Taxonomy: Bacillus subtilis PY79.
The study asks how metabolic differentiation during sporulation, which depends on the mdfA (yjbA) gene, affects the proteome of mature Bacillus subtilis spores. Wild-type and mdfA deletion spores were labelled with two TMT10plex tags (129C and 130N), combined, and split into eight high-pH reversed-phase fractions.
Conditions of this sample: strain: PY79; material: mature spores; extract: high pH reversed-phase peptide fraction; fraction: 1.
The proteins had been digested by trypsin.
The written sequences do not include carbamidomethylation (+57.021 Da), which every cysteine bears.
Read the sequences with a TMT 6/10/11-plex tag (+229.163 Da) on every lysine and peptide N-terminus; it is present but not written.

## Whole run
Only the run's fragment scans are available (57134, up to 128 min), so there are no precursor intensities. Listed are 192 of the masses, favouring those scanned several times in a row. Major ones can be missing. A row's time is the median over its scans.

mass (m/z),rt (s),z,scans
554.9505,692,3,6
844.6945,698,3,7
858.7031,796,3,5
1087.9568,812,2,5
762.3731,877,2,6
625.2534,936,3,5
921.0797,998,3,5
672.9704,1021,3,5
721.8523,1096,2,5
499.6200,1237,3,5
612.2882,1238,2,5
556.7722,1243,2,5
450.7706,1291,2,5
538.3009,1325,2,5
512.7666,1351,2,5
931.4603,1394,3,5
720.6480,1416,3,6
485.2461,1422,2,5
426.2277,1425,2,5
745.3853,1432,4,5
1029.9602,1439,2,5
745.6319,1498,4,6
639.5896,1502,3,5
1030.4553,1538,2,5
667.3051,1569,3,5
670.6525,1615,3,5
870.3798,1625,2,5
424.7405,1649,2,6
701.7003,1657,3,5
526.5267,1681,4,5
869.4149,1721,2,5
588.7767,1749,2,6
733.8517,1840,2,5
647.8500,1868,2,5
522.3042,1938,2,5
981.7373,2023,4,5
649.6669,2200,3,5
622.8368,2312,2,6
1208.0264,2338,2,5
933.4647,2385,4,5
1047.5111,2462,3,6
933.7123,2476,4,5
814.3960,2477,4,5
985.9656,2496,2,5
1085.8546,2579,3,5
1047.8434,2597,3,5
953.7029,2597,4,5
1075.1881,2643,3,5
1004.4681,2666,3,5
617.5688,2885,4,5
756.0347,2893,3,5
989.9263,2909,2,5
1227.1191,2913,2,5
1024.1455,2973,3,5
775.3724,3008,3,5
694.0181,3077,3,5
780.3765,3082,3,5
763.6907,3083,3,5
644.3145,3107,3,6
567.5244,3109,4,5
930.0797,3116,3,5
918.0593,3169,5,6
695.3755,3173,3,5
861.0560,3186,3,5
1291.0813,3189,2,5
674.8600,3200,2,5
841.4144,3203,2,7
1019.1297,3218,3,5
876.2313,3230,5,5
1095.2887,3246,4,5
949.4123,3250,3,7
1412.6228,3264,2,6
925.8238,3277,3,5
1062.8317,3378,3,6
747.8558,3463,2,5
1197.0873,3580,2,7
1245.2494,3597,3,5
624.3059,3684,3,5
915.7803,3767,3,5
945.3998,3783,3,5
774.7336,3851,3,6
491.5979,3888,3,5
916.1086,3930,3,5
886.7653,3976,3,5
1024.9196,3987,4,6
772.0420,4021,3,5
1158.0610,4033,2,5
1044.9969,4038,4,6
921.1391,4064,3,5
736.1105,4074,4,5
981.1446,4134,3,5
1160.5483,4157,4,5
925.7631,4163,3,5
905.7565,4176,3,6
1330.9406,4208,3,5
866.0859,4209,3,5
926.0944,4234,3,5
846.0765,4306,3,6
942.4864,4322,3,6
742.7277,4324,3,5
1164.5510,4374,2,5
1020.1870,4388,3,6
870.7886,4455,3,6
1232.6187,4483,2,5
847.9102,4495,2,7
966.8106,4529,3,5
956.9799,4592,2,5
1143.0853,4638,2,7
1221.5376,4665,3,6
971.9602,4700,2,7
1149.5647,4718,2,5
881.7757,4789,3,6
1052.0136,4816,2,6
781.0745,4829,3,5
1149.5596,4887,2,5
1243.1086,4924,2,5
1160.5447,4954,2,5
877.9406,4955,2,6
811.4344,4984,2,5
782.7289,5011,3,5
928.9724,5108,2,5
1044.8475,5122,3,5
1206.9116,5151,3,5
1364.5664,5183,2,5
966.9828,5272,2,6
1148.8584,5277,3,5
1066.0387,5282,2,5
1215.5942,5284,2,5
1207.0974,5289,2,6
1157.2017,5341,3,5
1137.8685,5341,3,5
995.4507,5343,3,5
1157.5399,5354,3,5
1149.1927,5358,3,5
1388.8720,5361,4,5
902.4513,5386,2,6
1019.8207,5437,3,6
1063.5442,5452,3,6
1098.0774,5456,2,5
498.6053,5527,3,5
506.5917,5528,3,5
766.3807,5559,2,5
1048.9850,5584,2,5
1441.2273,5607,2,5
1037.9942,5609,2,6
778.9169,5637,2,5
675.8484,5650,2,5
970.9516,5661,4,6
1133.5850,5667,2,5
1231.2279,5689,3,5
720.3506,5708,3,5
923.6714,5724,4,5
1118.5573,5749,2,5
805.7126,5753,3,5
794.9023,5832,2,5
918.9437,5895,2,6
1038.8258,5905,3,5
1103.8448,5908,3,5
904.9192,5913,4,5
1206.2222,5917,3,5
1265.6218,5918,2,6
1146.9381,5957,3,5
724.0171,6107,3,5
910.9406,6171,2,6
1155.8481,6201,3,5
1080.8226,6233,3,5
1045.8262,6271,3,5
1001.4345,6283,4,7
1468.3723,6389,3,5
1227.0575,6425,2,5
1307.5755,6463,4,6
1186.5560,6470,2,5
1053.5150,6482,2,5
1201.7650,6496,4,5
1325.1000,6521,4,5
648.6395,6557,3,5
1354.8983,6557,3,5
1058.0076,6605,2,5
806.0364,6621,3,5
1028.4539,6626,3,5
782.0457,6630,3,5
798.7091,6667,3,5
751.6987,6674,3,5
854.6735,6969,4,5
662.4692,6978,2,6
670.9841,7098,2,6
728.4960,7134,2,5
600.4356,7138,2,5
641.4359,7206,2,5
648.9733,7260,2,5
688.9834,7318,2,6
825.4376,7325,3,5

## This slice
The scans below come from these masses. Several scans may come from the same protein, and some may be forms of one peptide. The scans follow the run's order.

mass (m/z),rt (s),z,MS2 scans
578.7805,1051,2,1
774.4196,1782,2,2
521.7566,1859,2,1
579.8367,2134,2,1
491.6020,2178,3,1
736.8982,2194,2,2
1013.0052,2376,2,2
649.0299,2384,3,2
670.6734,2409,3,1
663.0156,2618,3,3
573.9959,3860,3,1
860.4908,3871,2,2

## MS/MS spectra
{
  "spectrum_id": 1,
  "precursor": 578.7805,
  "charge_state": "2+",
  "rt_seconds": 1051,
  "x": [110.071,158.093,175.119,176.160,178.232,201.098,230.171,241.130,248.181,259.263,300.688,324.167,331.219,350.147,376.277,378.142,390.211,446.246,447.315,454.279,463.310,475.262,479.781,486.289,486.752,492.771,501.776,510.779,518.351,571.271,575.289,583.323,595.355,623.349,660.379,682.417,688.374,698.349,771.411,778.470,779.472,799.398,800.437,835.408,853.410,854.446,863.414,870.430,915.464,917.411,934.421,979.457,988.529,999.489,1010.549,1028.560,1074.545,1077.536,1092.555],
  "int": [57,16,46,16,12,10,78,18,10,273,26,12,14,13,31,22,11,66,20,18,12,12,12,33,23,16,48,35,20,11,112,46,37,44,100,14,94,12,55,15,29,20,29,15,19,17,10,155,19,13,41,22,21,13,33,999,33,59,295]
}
Fragment assignments:
ion	m/z
y1-NH3	158.09
y1	175.12
whole tag	230.17
b1	331.22
b2	446.25
b3	575.29
a4	660.38
b4	688.37
b5-CH4SO	771.41
b5	835.41
Top hit: TDEIM[Oxidation]M[Oxidation]R
Certainty: very likely
Source protein: Oligopeptide transport system permease protein OppC (oppC, P24139)

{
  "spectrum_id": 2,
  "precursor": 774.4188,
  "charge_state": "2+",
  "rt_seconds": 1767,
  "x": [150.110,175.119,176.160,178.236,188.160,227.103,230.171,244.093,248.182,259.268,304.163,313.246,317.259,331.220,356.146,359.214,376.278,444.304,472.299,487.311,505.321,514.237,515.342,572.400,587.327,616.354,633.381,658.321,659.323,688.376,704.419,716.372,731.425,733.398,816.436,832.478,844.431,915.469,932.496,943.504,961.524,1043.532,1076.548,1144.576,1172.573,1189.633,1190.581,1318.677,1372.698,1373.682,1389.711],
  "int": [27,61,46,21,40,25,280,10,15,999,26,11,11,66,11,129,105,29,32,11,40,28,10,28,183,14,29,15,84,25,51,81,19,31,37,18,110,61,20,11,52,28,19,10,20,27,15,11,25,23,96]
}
Fragment assignments:
ion	m/z
whole tag	230.17
a1	331.22
b1	359.21
y1	376.28
a2	444.30
b2	472.30
y2-H2O	487.31
y2	505.32
b3	587.33
y3-NH3	616.35
y3	633.38
a4	688.38
y4	704.42
b4	716.37
a5	816.44
y5	832.48
b5	844.43
b6	915.47
y6-H2O	943.50
y6	961.52
b7	1043.53
y7	1076.55
a8	1144.58
b8	1172.57
y8	1189.63
Top hit: ELDEQAQEK
Certainty: near certain
Source protein: ATP synthase subunit b (atpF, P37814)

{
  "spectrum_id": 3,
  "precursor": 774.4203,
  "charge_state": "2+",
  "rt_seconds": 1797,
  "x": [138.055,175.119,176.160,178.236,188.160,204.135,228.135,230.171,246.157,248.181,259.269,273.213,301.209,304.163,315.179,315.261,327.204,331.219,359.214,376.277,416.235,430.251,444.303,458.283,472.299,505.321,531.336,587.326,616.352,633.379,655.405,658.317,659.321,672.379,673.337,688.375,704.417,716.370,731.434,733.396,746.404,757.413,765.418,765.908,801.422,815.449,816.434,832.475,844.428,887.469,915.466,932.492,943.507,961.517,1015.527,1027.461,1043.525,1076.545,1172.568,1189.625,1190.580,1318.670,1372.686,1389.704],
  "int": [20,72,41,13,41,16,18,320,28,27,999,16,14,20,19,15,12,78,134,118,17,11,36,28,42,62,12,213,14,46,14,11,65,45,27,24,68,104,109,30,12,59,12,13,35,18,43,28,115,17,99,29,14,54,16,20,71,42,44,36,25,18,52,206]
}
The same precursor as scan 2. Shared peaks include that scan's y1, y2, y3, y4, y5, y6, y7 and y8.
Fragment assignments:
ion	m/z
whole tag	230.17
a1	331.22
b1	359.21
y1	376.28
a2	444.30
b2	472.30
y2	505.32
b3	587.33
y3-NH3	616.35
y3	633.38
a4	688.38
y4	704.42
b4	716.37
precursor-H2O²⁺	765.42
precursor-NH3²⁺	765.91
y5-NH3	815.45
a5	816.43
y5	832.48
b5	844.43
a6	887.47
b6	915.47
y6-H2O	943.51
y6	961.52
a7	1015.53
b7	1043.53
y7	1076.55
b8	1172.57
y8	1189.63
Top hit: ELDEQAQEK
Certainty: near certain
Source protein: ATP synthase subunit b (atpF, P37814)

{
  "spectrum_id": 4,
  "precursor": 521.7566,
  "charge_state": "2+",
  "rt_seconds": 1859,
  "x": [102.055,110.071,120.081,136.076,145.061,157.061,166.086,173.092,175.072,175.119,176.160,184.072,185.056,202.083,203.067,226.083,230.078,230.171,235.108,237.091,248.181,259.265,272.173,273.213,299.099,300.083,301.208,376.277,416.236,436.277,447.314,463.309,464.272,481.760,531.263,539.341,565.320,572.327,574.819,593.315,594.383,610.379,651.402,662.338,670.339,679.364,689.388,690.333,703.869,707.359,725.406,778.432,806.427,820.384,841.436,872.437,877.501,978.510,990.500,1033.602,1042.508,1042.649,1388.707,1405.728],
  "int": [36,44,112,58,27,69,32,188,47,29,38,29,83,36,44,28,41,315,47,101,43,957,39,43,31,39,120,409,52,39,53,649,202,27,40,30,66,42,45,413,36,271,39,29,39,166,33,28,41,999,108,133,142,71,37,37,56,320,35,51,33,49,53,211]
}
Fragment assignments:
ion	m/z
imm(E)	102.06
imm(Y)	136.08
y2-CH4SO	173.09
whole tag	230.17
y2	237.09
a1	273.21
b1	301.21
a2	436.28
b2	464.27
a3	565.32
b3	593.32
a4	679.36
b4-NH3	690.33
b4	707.36
a5	778.43
b5	806.43
precursor	1042.51
Top hit: AYENVM[Oxidation]A
Certainty: near certain
Source protein: UDP-N-acetylmuramate--L-alanine ligase (murC, P40778)

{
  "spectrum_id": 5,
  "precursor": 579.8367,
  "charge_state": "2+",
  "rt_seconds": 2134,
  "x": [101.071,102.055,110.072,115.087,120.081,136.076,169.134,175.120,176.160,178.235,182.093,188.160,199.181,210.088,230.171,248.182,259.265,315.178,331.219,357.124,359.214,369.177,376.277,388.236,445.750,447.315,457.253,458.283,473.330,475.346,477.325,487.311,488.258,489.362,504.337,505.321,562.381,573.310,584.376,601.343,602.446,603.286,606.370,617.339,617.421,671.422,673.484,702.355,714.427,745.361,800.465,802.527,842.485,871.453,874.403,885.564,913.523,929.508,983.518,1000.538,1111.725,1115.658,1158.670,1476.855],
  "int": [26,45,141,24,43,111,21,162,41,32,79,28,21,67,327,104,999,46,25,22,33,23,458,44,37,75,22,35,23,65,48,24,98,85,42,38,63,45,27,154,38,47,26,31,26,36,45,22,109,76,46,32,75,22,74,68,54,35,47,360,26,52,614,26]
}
Fragment assignments:
ion	m/z
imm(Q)	101.07
imm(E)	102.06
y1	175.12
whole tag	230.17
a1	331.22
b1	359.21
b2	488.26
b3	601.34
y6	671.42
b4	714.43
y7	800.47
b5	842.49
b6	913.52
precursor	1158.67
Top hit: EEIIQAAR
Certainty: very likely
Source protein: ATP synthase subunit b (atpF, P37814)

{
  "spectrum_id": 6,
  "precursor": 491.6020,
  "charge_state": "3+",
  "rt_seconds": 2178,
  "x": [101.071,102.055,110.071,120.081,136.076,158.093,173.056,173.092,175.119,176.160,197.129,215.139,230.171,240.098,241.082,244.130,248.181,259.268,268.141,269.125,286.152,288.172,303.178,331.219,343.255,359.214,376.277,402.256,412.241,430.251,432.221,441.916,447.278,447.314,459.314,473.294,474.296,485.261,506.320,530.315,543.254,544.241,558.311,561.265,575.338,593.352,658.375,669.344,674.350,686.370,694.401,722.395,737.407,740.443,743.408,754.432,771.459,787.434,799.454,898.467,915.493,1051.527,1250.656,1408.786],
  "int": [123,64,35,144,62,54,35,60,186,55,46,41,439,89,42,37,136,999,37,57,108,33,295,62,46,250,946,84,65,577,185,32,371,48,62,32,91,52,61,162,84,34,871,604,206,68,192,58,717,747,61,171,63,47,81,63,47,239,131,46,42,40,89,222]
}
Fragment assignments:
ion	m/z
imm(Q)	101.07
imm(E)	102.06
y1-NH3	158.09
y1	175.12
whole tag	230.17
y2-NH3	286.15
y2	303.18
a1	331.22
b1	359.21
a2	402.26
b2-H2O	412.24
b2	430.25
y3	432.22
internal LIEE	485.26
a3	530.32
y4-H2O	543.25
y4-NH3	544.24
b3	558.31
y4	561.27
a4	658.38
b4-NH3	669.34
y5	674.35
b4	686.37
a5	771.46
y6	787.43
b5	799.45
y7-NH3	898.47
y7	915.49
Top hit: EAQQLIEEQR
Certainty: near certain
Source protein: ATP synthase subunit b (atpF, P37814)

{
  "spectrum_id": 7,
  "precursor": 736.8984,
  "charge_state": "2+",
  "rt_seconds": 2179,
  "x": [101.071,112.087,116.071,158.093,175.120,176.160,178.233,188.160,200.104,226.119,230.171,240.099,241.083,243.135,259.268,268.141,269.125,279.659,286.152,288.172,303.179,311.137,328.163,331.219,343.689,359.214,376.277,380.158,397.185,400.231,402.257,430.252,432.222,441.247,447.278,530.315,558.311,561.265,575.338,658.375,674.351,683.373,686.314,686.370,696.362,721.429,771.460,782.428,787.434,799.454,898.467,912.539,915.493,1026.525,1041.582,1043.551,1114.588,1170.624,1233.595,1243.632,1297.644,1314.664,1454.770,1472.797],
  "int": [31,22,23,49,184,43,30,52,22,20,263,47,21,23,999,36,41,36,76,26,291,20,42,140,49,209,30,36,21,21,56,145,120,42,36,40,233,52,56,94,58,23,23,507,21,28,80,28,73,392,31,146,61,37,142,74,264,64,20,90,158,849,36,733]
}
Same neutral mass as scan 6, in a different charge state and at about the same time. Shared peaks include that scan's b5, y1, y2, y3, y4, y5, y6 and y7.
Fragment assignments:
ion	m/z
imm(Q)	101.07
imm(R-NH3)	112.09
y1-NH3	158.09
y1	175.12
internal AQ	200.10
whole tag	230.17
internal IE	243.14
y2-NH3	286.15
y2	303.18
internal AQQ	328.16
a1	331.22
b1	359.21
a2	402.26
b2	430.25
y3	432.22
internal AQQL	441.25
a3	530.32
b3	558.31
y4	561.27
a4	658.38
y5	674.35
b4	686.37
a5	771.46
b5-NH3	782.43
y6	787.43
b5	799.45
y7-NH3	898.47
b6	912.54
y7	915.49
y8-NH3	1026.53
b7	1041.58
y8	1043.55
y9	1114.59
b8	1170.62
precursor	1472.80
Top hit: EAQQLIEEQR
Certainty: near certain
Source protein: ATP synthase subunit b (atpF, P37814)

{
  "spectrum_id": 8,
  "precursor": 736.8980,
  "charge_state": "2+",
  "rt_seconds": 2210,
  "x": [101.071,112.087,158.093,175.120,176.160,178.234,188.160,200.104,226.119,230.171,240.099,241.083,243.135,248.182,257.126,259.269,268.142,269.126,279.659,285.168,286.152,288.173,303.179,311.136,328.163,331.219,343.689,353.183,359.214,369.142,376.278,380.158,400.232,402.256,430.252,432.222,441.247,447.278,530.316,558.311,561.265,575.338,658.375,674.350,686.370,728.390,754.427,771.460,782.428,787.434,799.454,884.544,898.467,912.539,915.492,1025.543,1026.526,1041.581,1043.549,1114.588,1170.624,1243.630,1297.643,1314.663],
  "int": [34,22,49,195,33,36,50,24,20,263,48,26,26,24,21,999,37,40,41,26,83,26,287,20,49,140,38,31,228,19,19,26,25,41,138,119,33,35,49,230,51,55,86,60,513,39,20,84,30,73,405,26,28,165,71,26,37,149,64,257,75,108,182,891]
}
Same precursor as scan 7. Shared peaks include that scan's y2, y3, y4, y5, y6, y7, y8 and y9.
Fragment assignments:
ion	m/z
imm(Q)	101.07
imm(R-NH3)	112.09
y1-NH3	158.09
y1	175.12
internal AQ	200.10
whole tag	230.17
internal IE	243.14
internal QQ	257.13
y2-H2O	285.17
y2-NH3	286.15
y2	303.18
internal AQQ	328.16
a1	331.22
b1	359.21
a2	402.26
b2	430.25
y3	432.22
internal AQQL	441.25
a3	530.32
b3	558.31
y4	561.27
a4	658.38
y5	674.35
b4	686.37
precursor-NH3²⁺	728.39
a5	771.46
b5-NH3	782.43
y6	787.43
b5	799.45
a6	884.54
y7-NH3	898.47
b6	912.54
y7	915.49
y8-H2O	1025.54
y8-NH3	1026.53
b7	1041.58
y8	1043.55
y9	1114.59
b8	1170.62
Top hit: EAQQLIEEQR
Certainty: near certain
Source protein: ATP synthase subunit b (atpF, P37814)

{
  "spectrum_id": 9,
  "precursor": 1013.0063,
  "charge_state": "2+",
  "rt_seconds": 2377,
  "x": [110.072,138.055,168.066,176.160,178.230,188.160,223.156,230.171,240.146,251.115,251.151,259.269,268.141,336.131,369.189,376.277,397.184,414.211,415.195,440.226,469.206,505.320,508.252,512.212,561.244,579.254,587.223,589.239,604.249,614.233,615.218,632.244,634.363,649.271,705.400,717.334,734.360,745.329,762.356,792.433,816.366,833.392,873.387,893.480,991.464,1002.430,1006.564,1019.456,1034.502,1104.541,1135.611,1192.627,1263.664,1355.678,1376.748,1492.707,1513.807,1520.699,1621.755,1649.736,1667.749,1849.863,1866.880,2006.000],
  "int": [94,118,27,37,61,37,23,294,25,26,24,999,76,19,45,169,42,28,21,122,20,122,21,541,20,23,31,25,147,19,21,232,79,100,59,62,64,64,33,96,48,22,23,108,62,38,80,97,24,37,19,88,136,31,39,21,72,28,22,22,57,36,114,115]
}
Fragment assignments:
ion	m/z
imm(H)	110.07
whole tag	230.17
y1	376.28
y2	505.32
y3	634.36
y4	705.40
y5	792.43
b13-H2O²⁺	816.37
y6	893.48
y7	1006.56
b7	1019.46
y8	1135.61
y9	1192.63
y10	1263.66
y11	1376.75
y12	1513.81
b12	1520.70
b13	1649.74
Top hit: EDHIAGEITSAEEK plus a potassium ion in place of a proton (+37.956 Da), site not determined
Certainty: very likely
Source protein: ATP synthase subunit b (atpF, P37814)

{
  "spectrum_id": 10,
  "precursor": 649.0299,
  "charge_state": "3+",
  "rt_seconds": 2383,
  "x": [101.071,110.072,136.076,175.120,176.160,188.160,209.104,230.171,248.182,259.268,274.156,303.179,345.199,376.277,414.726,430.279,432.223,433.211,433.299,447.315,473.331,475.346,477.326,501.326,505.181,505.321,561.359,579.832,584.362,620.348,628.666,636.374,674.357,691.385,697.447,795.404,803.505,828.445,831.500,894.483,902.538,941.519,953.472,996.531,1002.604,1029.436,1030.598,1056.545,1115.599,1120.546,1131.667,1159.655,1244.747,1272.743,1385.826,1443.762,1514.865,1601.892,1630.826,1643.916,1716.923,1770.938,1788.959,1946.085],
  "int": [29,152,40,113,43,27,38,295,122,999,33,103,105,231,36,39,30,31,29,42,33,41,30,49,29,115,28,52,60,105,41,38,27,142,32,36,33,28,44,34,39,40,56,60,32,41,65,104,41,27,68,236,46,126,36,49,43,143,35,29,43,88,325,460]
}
Against scan 6, the neutral mass is about 472.28 Da heavier. The peaks in common include that scan's y1, y2 and y3. Moved by the same mass: that scan's b1 to 831.50 (b3 here), b2 to 902.54 (b4 here), b3 to 1030.60 (b5 here).
Fragment assignments:
ion	m/z
imm(Q)	101.07
y1	175.12
whole tag	230.17
y2	303.18
b1	345.20
y3	432.22
b6²⁺	579.83
b7²⁺	636.37
a3	803.51
b3	831.50
b4	902.54
a5	1002.60
b5	1030.60
Top hit: N[Deamidated]KEAQQLIEEQR
Certainty: very likely
Source protein: ATP synthase subunit b (atpF, P37814)

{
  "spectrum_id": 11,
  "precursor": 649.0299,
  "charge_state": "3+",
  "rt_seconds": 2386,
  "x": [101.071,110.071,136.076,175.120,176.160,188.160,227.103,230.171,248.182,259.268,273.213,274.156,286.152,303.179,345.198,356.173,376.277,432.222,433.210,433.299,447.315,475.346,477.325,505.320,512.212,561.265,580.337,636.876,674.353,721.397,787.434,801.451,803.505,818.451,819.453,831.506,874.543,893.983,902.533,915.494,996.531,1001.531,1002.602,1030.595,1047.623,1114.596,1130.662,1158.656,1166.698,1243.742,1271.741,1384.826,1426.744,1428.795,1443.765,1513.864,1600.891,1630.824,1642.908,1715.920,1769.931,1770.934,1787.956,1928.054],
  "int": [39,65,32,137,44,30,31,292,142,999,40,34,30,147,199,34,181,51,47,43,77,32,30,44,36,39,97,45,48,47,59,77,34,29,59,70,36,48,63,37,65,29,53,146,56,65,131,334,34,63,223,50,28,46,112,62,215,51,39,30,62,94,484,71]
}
The same precursor as scan 10 and at about the same time. The peaks in common include scan 10's b1, b3, b4, b5, y1, y2 and y3.
Fragment assignments:
ion	m/z
imm(Q)	101.07
y1	175.12
whole tag	230.17
y2-NH3	286.15
y2	303.18
b1	345.20
y3	432.22
y4	561.27
y5	674.35
y6	787.43
a3	803.51
b3	831.51
a4	874.54
b4	902.53
y7	915.49
a5	1002.60
b5	1030.60
y9	1114.60
a6	1130.66
b6	1158.66
a7	1243.74
b7	1271.74
b8	1384.83
b9	1513.86
y11	1600.89
b10	1642.91
Top hit: N[Deamidated]KEAQQLIEEQR
Certainty: near certain
Source protein: ATP synthase subunit b (atpF, P37814)

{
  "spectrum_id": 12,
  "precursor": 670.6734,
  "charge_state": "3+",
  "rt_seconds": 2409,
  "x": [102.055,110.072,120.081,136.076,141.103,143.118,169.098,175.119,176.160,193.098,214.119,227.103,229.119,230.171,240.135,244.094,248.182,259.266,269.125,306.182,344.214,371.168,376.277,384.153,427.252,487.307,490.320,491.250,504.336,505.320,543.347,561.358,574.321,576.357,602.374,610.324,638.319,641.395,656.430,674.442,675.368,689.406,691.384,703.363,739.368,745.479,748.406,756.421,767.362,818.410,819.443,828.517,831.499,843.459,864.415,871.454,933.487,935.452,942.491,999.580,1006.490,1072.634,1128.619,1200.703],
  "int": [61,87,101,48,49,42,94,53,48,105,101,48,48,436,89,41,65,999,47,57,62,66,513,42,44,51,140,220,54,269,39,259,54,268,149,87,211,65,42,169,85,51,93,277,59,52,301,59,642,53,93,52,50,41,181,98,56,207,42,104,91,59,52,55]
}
Fragment assignments:
ion	m/z
imm(E)	102.06
imm(F)	120.08
internal PA-CO	141.10
internal PA	169.10
internal AAA	214.12
internal EP	227.10
whole tag	230.17
internal PAA	240.14
internal AGD	244.09
b1	344.21
y1	376.28
b2-CH4SO	427.25
y2-H2O	487.31
b2	491.25
y2	505.32
b3-CH4SO	574.32
y3	576.36
a3	610.32
b3	638.32
y4	691.38
b4-CH4SO	703.36
a4	739.37
y5	748.41
b4	767.36
y6	819.44
b5	864.42
b6-CH4SO	871.45
y7	933.49
b6	935.45
b7-CH4SO	942.49
b7	1006.49
Top hit: NM[Oxidation]FEPAAANAGDAEK
Certainty: near certain
Source protein: Oligopeptide transport system permease protein OppC (oppC, P24139)

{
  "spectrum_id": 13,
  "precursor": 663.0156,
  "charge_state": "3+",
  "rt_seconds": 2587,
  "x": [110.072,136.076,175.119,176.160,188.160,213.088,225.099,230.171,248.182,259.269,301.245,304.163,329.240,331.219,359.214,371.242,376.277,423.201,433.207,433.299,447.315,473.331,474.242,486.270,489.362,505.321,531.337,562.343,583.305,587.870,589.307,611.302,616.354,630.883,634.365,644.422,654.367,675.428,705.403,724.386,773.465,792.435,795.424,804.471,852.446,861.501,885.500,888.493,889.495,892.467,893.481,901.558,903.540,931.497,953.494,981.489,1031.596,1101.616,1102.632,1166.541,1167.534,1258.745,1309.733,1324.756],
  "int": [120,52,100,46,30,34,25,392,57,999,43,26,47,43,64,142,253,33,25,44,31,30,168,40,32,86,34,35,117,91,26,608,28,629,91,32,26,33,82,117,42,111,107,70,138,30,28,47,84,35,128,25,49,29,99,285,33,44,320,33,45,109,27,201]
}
Relative to scan 9, the neutral mass is about 37.97 Da lighter. The peaks in common include scan 9's y1, y2, y3, y4, y5 and y6. Moved by the same mass: that scan's b7 to 981.49.
Fragment assignments:
ion	m/z
imm(H)	110.07
whole tag	230.17
a1	331.22
b1	359.21
y1	376.28
b2	474.24
y2	505.32
a3	583.31
b9-H2O²⁺	589.31
b3	611.30
y3-H2O	616.35
y3	634.37
y4	705.40
b4	724.39
y5	792.44
b5	795.42
b6	852.45
y6	893.48
a7	953.49
b7	981.49
Top hit: EDHIAGEITSAEEK
Certainty: near certain
Source protein: ATP synthase subunit b (atpF, P37814)

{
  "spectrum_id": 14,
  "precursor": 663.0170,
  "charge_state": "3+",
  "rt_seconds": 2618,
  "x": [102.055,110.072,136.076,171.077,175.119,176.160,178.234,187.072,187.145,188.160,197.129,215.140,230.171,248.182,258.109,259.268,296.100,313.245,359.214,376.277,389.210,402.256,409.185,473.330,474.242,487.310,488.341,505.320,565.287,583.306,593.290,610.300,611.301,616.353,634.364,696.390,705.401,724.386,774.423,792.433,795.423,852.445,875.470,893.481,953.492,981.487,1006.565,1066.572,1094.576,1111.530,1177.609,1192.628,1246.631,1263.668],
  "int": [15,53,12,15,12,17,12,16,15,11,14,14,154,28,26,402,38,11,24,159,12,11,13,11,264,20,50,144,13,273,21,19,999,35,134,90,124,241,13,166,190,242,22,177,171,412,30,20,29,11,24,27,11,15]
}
The same precursor as scan 13. The peaks in common include scan 13's b6, b7, y1, y2, y3, y4, y5 and y6.
Fragment assignments:
ion	m/z
imm(E)	102.06
imm(H)	110.07
internal GE	187.07
internal IT-CO	187.15
internal IT-H2O	197.13
internal IT	215.14
whole tag	230.17
internal AGE	258.11
b1	359.21
y1	376.28
b5-H2O²⁺	389.21
b2	474.24
y2-H2O	487.31
y2	505.32
a3	583.31
b3-H2O	593.29
b3	611.30
y3-H2O	616.35
y3	634.36
a4	696.39
y4	705.40
b4	724.39
y5-H2O	774.42
y5	792.43
b5	795.42
b6	852.45
y6-H2O	875.47
y6	893.48
a7	953.49
b7	981.49
y7	1006.57
a8	1066.57
b8	1094.58
b9-H2O	1177.61
y9	1192.63
y10-NH3	1246.63
y10	1263.67
Top hit: EDHIAGEITSAEEK
Certainty: near certain
Source protein: ATP synthase subunit b (atpF, P37814)

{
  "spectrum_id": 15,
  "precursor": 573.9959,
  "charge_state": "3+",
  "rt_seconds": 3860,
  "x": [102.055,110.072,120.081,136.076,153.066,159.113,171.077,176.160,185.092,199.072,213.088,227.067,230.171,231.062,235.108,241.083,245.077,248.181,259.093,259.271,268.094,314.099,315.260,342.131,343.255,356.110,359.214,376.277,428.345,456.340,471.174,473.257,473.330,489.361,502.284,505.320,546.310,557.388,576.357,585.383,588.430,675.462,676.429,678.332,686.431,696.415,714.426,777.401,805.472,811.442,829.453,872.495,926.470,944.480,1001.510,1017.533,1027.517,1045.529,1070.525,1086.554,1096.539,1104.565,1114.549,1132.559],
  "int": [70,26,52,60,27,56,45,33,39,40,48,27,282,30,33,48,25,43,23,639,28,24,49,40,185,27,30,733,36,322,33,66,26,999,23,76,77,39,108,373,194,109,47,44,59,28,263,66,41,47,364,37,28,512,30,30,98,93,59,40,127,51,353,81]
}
Fragment assignments:
ion	m/z
imm(E)	102.06
internal ED-H2O	227.07
whole tag	230.17
internal DD	231.06
internal EE-H2O	241.08
internal ED	245.08
internal EE	259.09
a1	315.26
b1	343.26
y1	376.28
a2	428.35
b2	456.34
y2	489.36
a3	557.39
b3	585.38
y3	588.43
y4	675.46
a4	686.43
b4-H2O	696.42
b4	714.43
b5-H2O	811.44
b5	829.45
b6-H2O	926.47
b6	944.48
a7	1017.53
b7-H2O	1027.52
b7	1045.53
a8	1104.57
b8-H2O	1114.55
b8	1132.56
Top hit: LIEEDDTSVLK
Certainty: near certain
Source protein: UDP-N-acetylmuramate--L-alanine ligase (murC, P40778)

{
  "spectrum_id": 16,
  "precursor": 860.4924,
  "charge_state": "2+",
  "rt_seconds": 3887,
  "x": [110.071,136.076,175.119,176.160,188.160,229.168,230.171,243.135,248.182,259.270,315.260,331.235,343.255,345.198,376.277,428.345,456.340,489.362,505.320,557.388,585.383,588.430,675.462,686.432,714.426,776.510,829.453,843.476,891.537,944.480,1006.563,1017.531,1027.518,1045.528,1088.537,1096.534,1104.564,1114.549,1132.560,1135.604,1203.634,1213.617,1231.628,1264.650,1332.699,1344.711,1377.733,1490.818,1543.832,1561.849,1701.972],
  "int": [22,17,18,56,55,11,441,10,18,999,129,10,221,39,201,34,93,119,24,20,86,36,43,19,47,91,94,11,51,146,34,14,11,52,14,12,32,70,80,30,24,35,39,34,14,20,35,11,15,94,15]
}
Same neutral mass as scan 15, at another charge and at about the same time. Recurring here: scan 15's b5, b6, b7, b8, y1, y2, y3 and y4.
Fragment assignments:
ion	m/z
whole tag	230.17
internal IE	243.14
a1	315.26
b1	343.26
y1	376.28
a2	428.35
b2	456.34
y2	489.36
a3	557.39
b3	585.38
y3	588.43
y4	675.46
a4	686.43
b4	714.43
y5	776.51
b5	829.45
y6	891.54
b6	944.48
y7	1006.56
a7	1017.53
b7-H2O	1027.52
b7	1045.53
a8	1104.56
b8-H2O	1114.55
b8	1132.56
y8	1135.60
a9	1203.63
b9-H2O	1213.62
b9	1231.63
y9	1264.65
b10	1344.71
y10	1377.73
Top hit: LIEEDDTSVLK
Certainty: near certain
Source protein: UDP-N-acetylmuramate--L-alanine ligase (murC, P40778)

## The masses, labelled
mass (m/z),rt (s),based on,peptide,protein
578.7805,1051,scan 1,TDEIM[Oxidation]M[Oxidation]R,oppC
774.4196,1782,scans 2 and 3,ELDEQAQEK,atpF
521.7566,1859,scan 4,AYENVM[Oxidation]A,murC
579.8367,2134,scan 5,EEIIQAAR,atpF
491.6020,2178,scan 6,EAQQLIEEQR,atpF
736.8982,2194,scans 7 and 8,EAQQLIEEQR,atpF
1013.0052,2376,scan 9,"EDHIAGEITSAEEK plus a potassium ion in place of a proton (+37.956 Da), site not determined",atpF
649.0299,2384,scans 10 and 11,N[Deamidated]KEAQQLIEEQR,atpF
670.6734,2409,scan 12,NM[Oxidation]FEPAAANAGDAEK,oppC
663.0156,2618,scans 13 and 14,EDHIAGEITSAEEK,atpF
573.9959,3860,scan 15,LIEEDDTSVLK,murC
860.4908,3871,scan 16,LIEEDDTSVLK,murC

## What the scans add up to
- Scans 1 and 12: 2 peptides of Oligopeptide transport system permease protein OppC (oppC, P24139). These scans cover residues 7-21 and 135-141 of its 305 residues.
- Scans 2, 3, 5, 6, 7, 8, 9, 10, 11, 13 and 14: 5 peptides of ATP synthase subunit b (atpF, P37814). These scans cover residues 47-72, 98-105 and 149-157 of its 170 residues.
- Scans 4, 15 and 16: 2 peptides of UDP-N-acetylmuramate--L-alanine ligase (murC, P40778). These scans cover residues 395-405 and 426-432 of its 432 residues.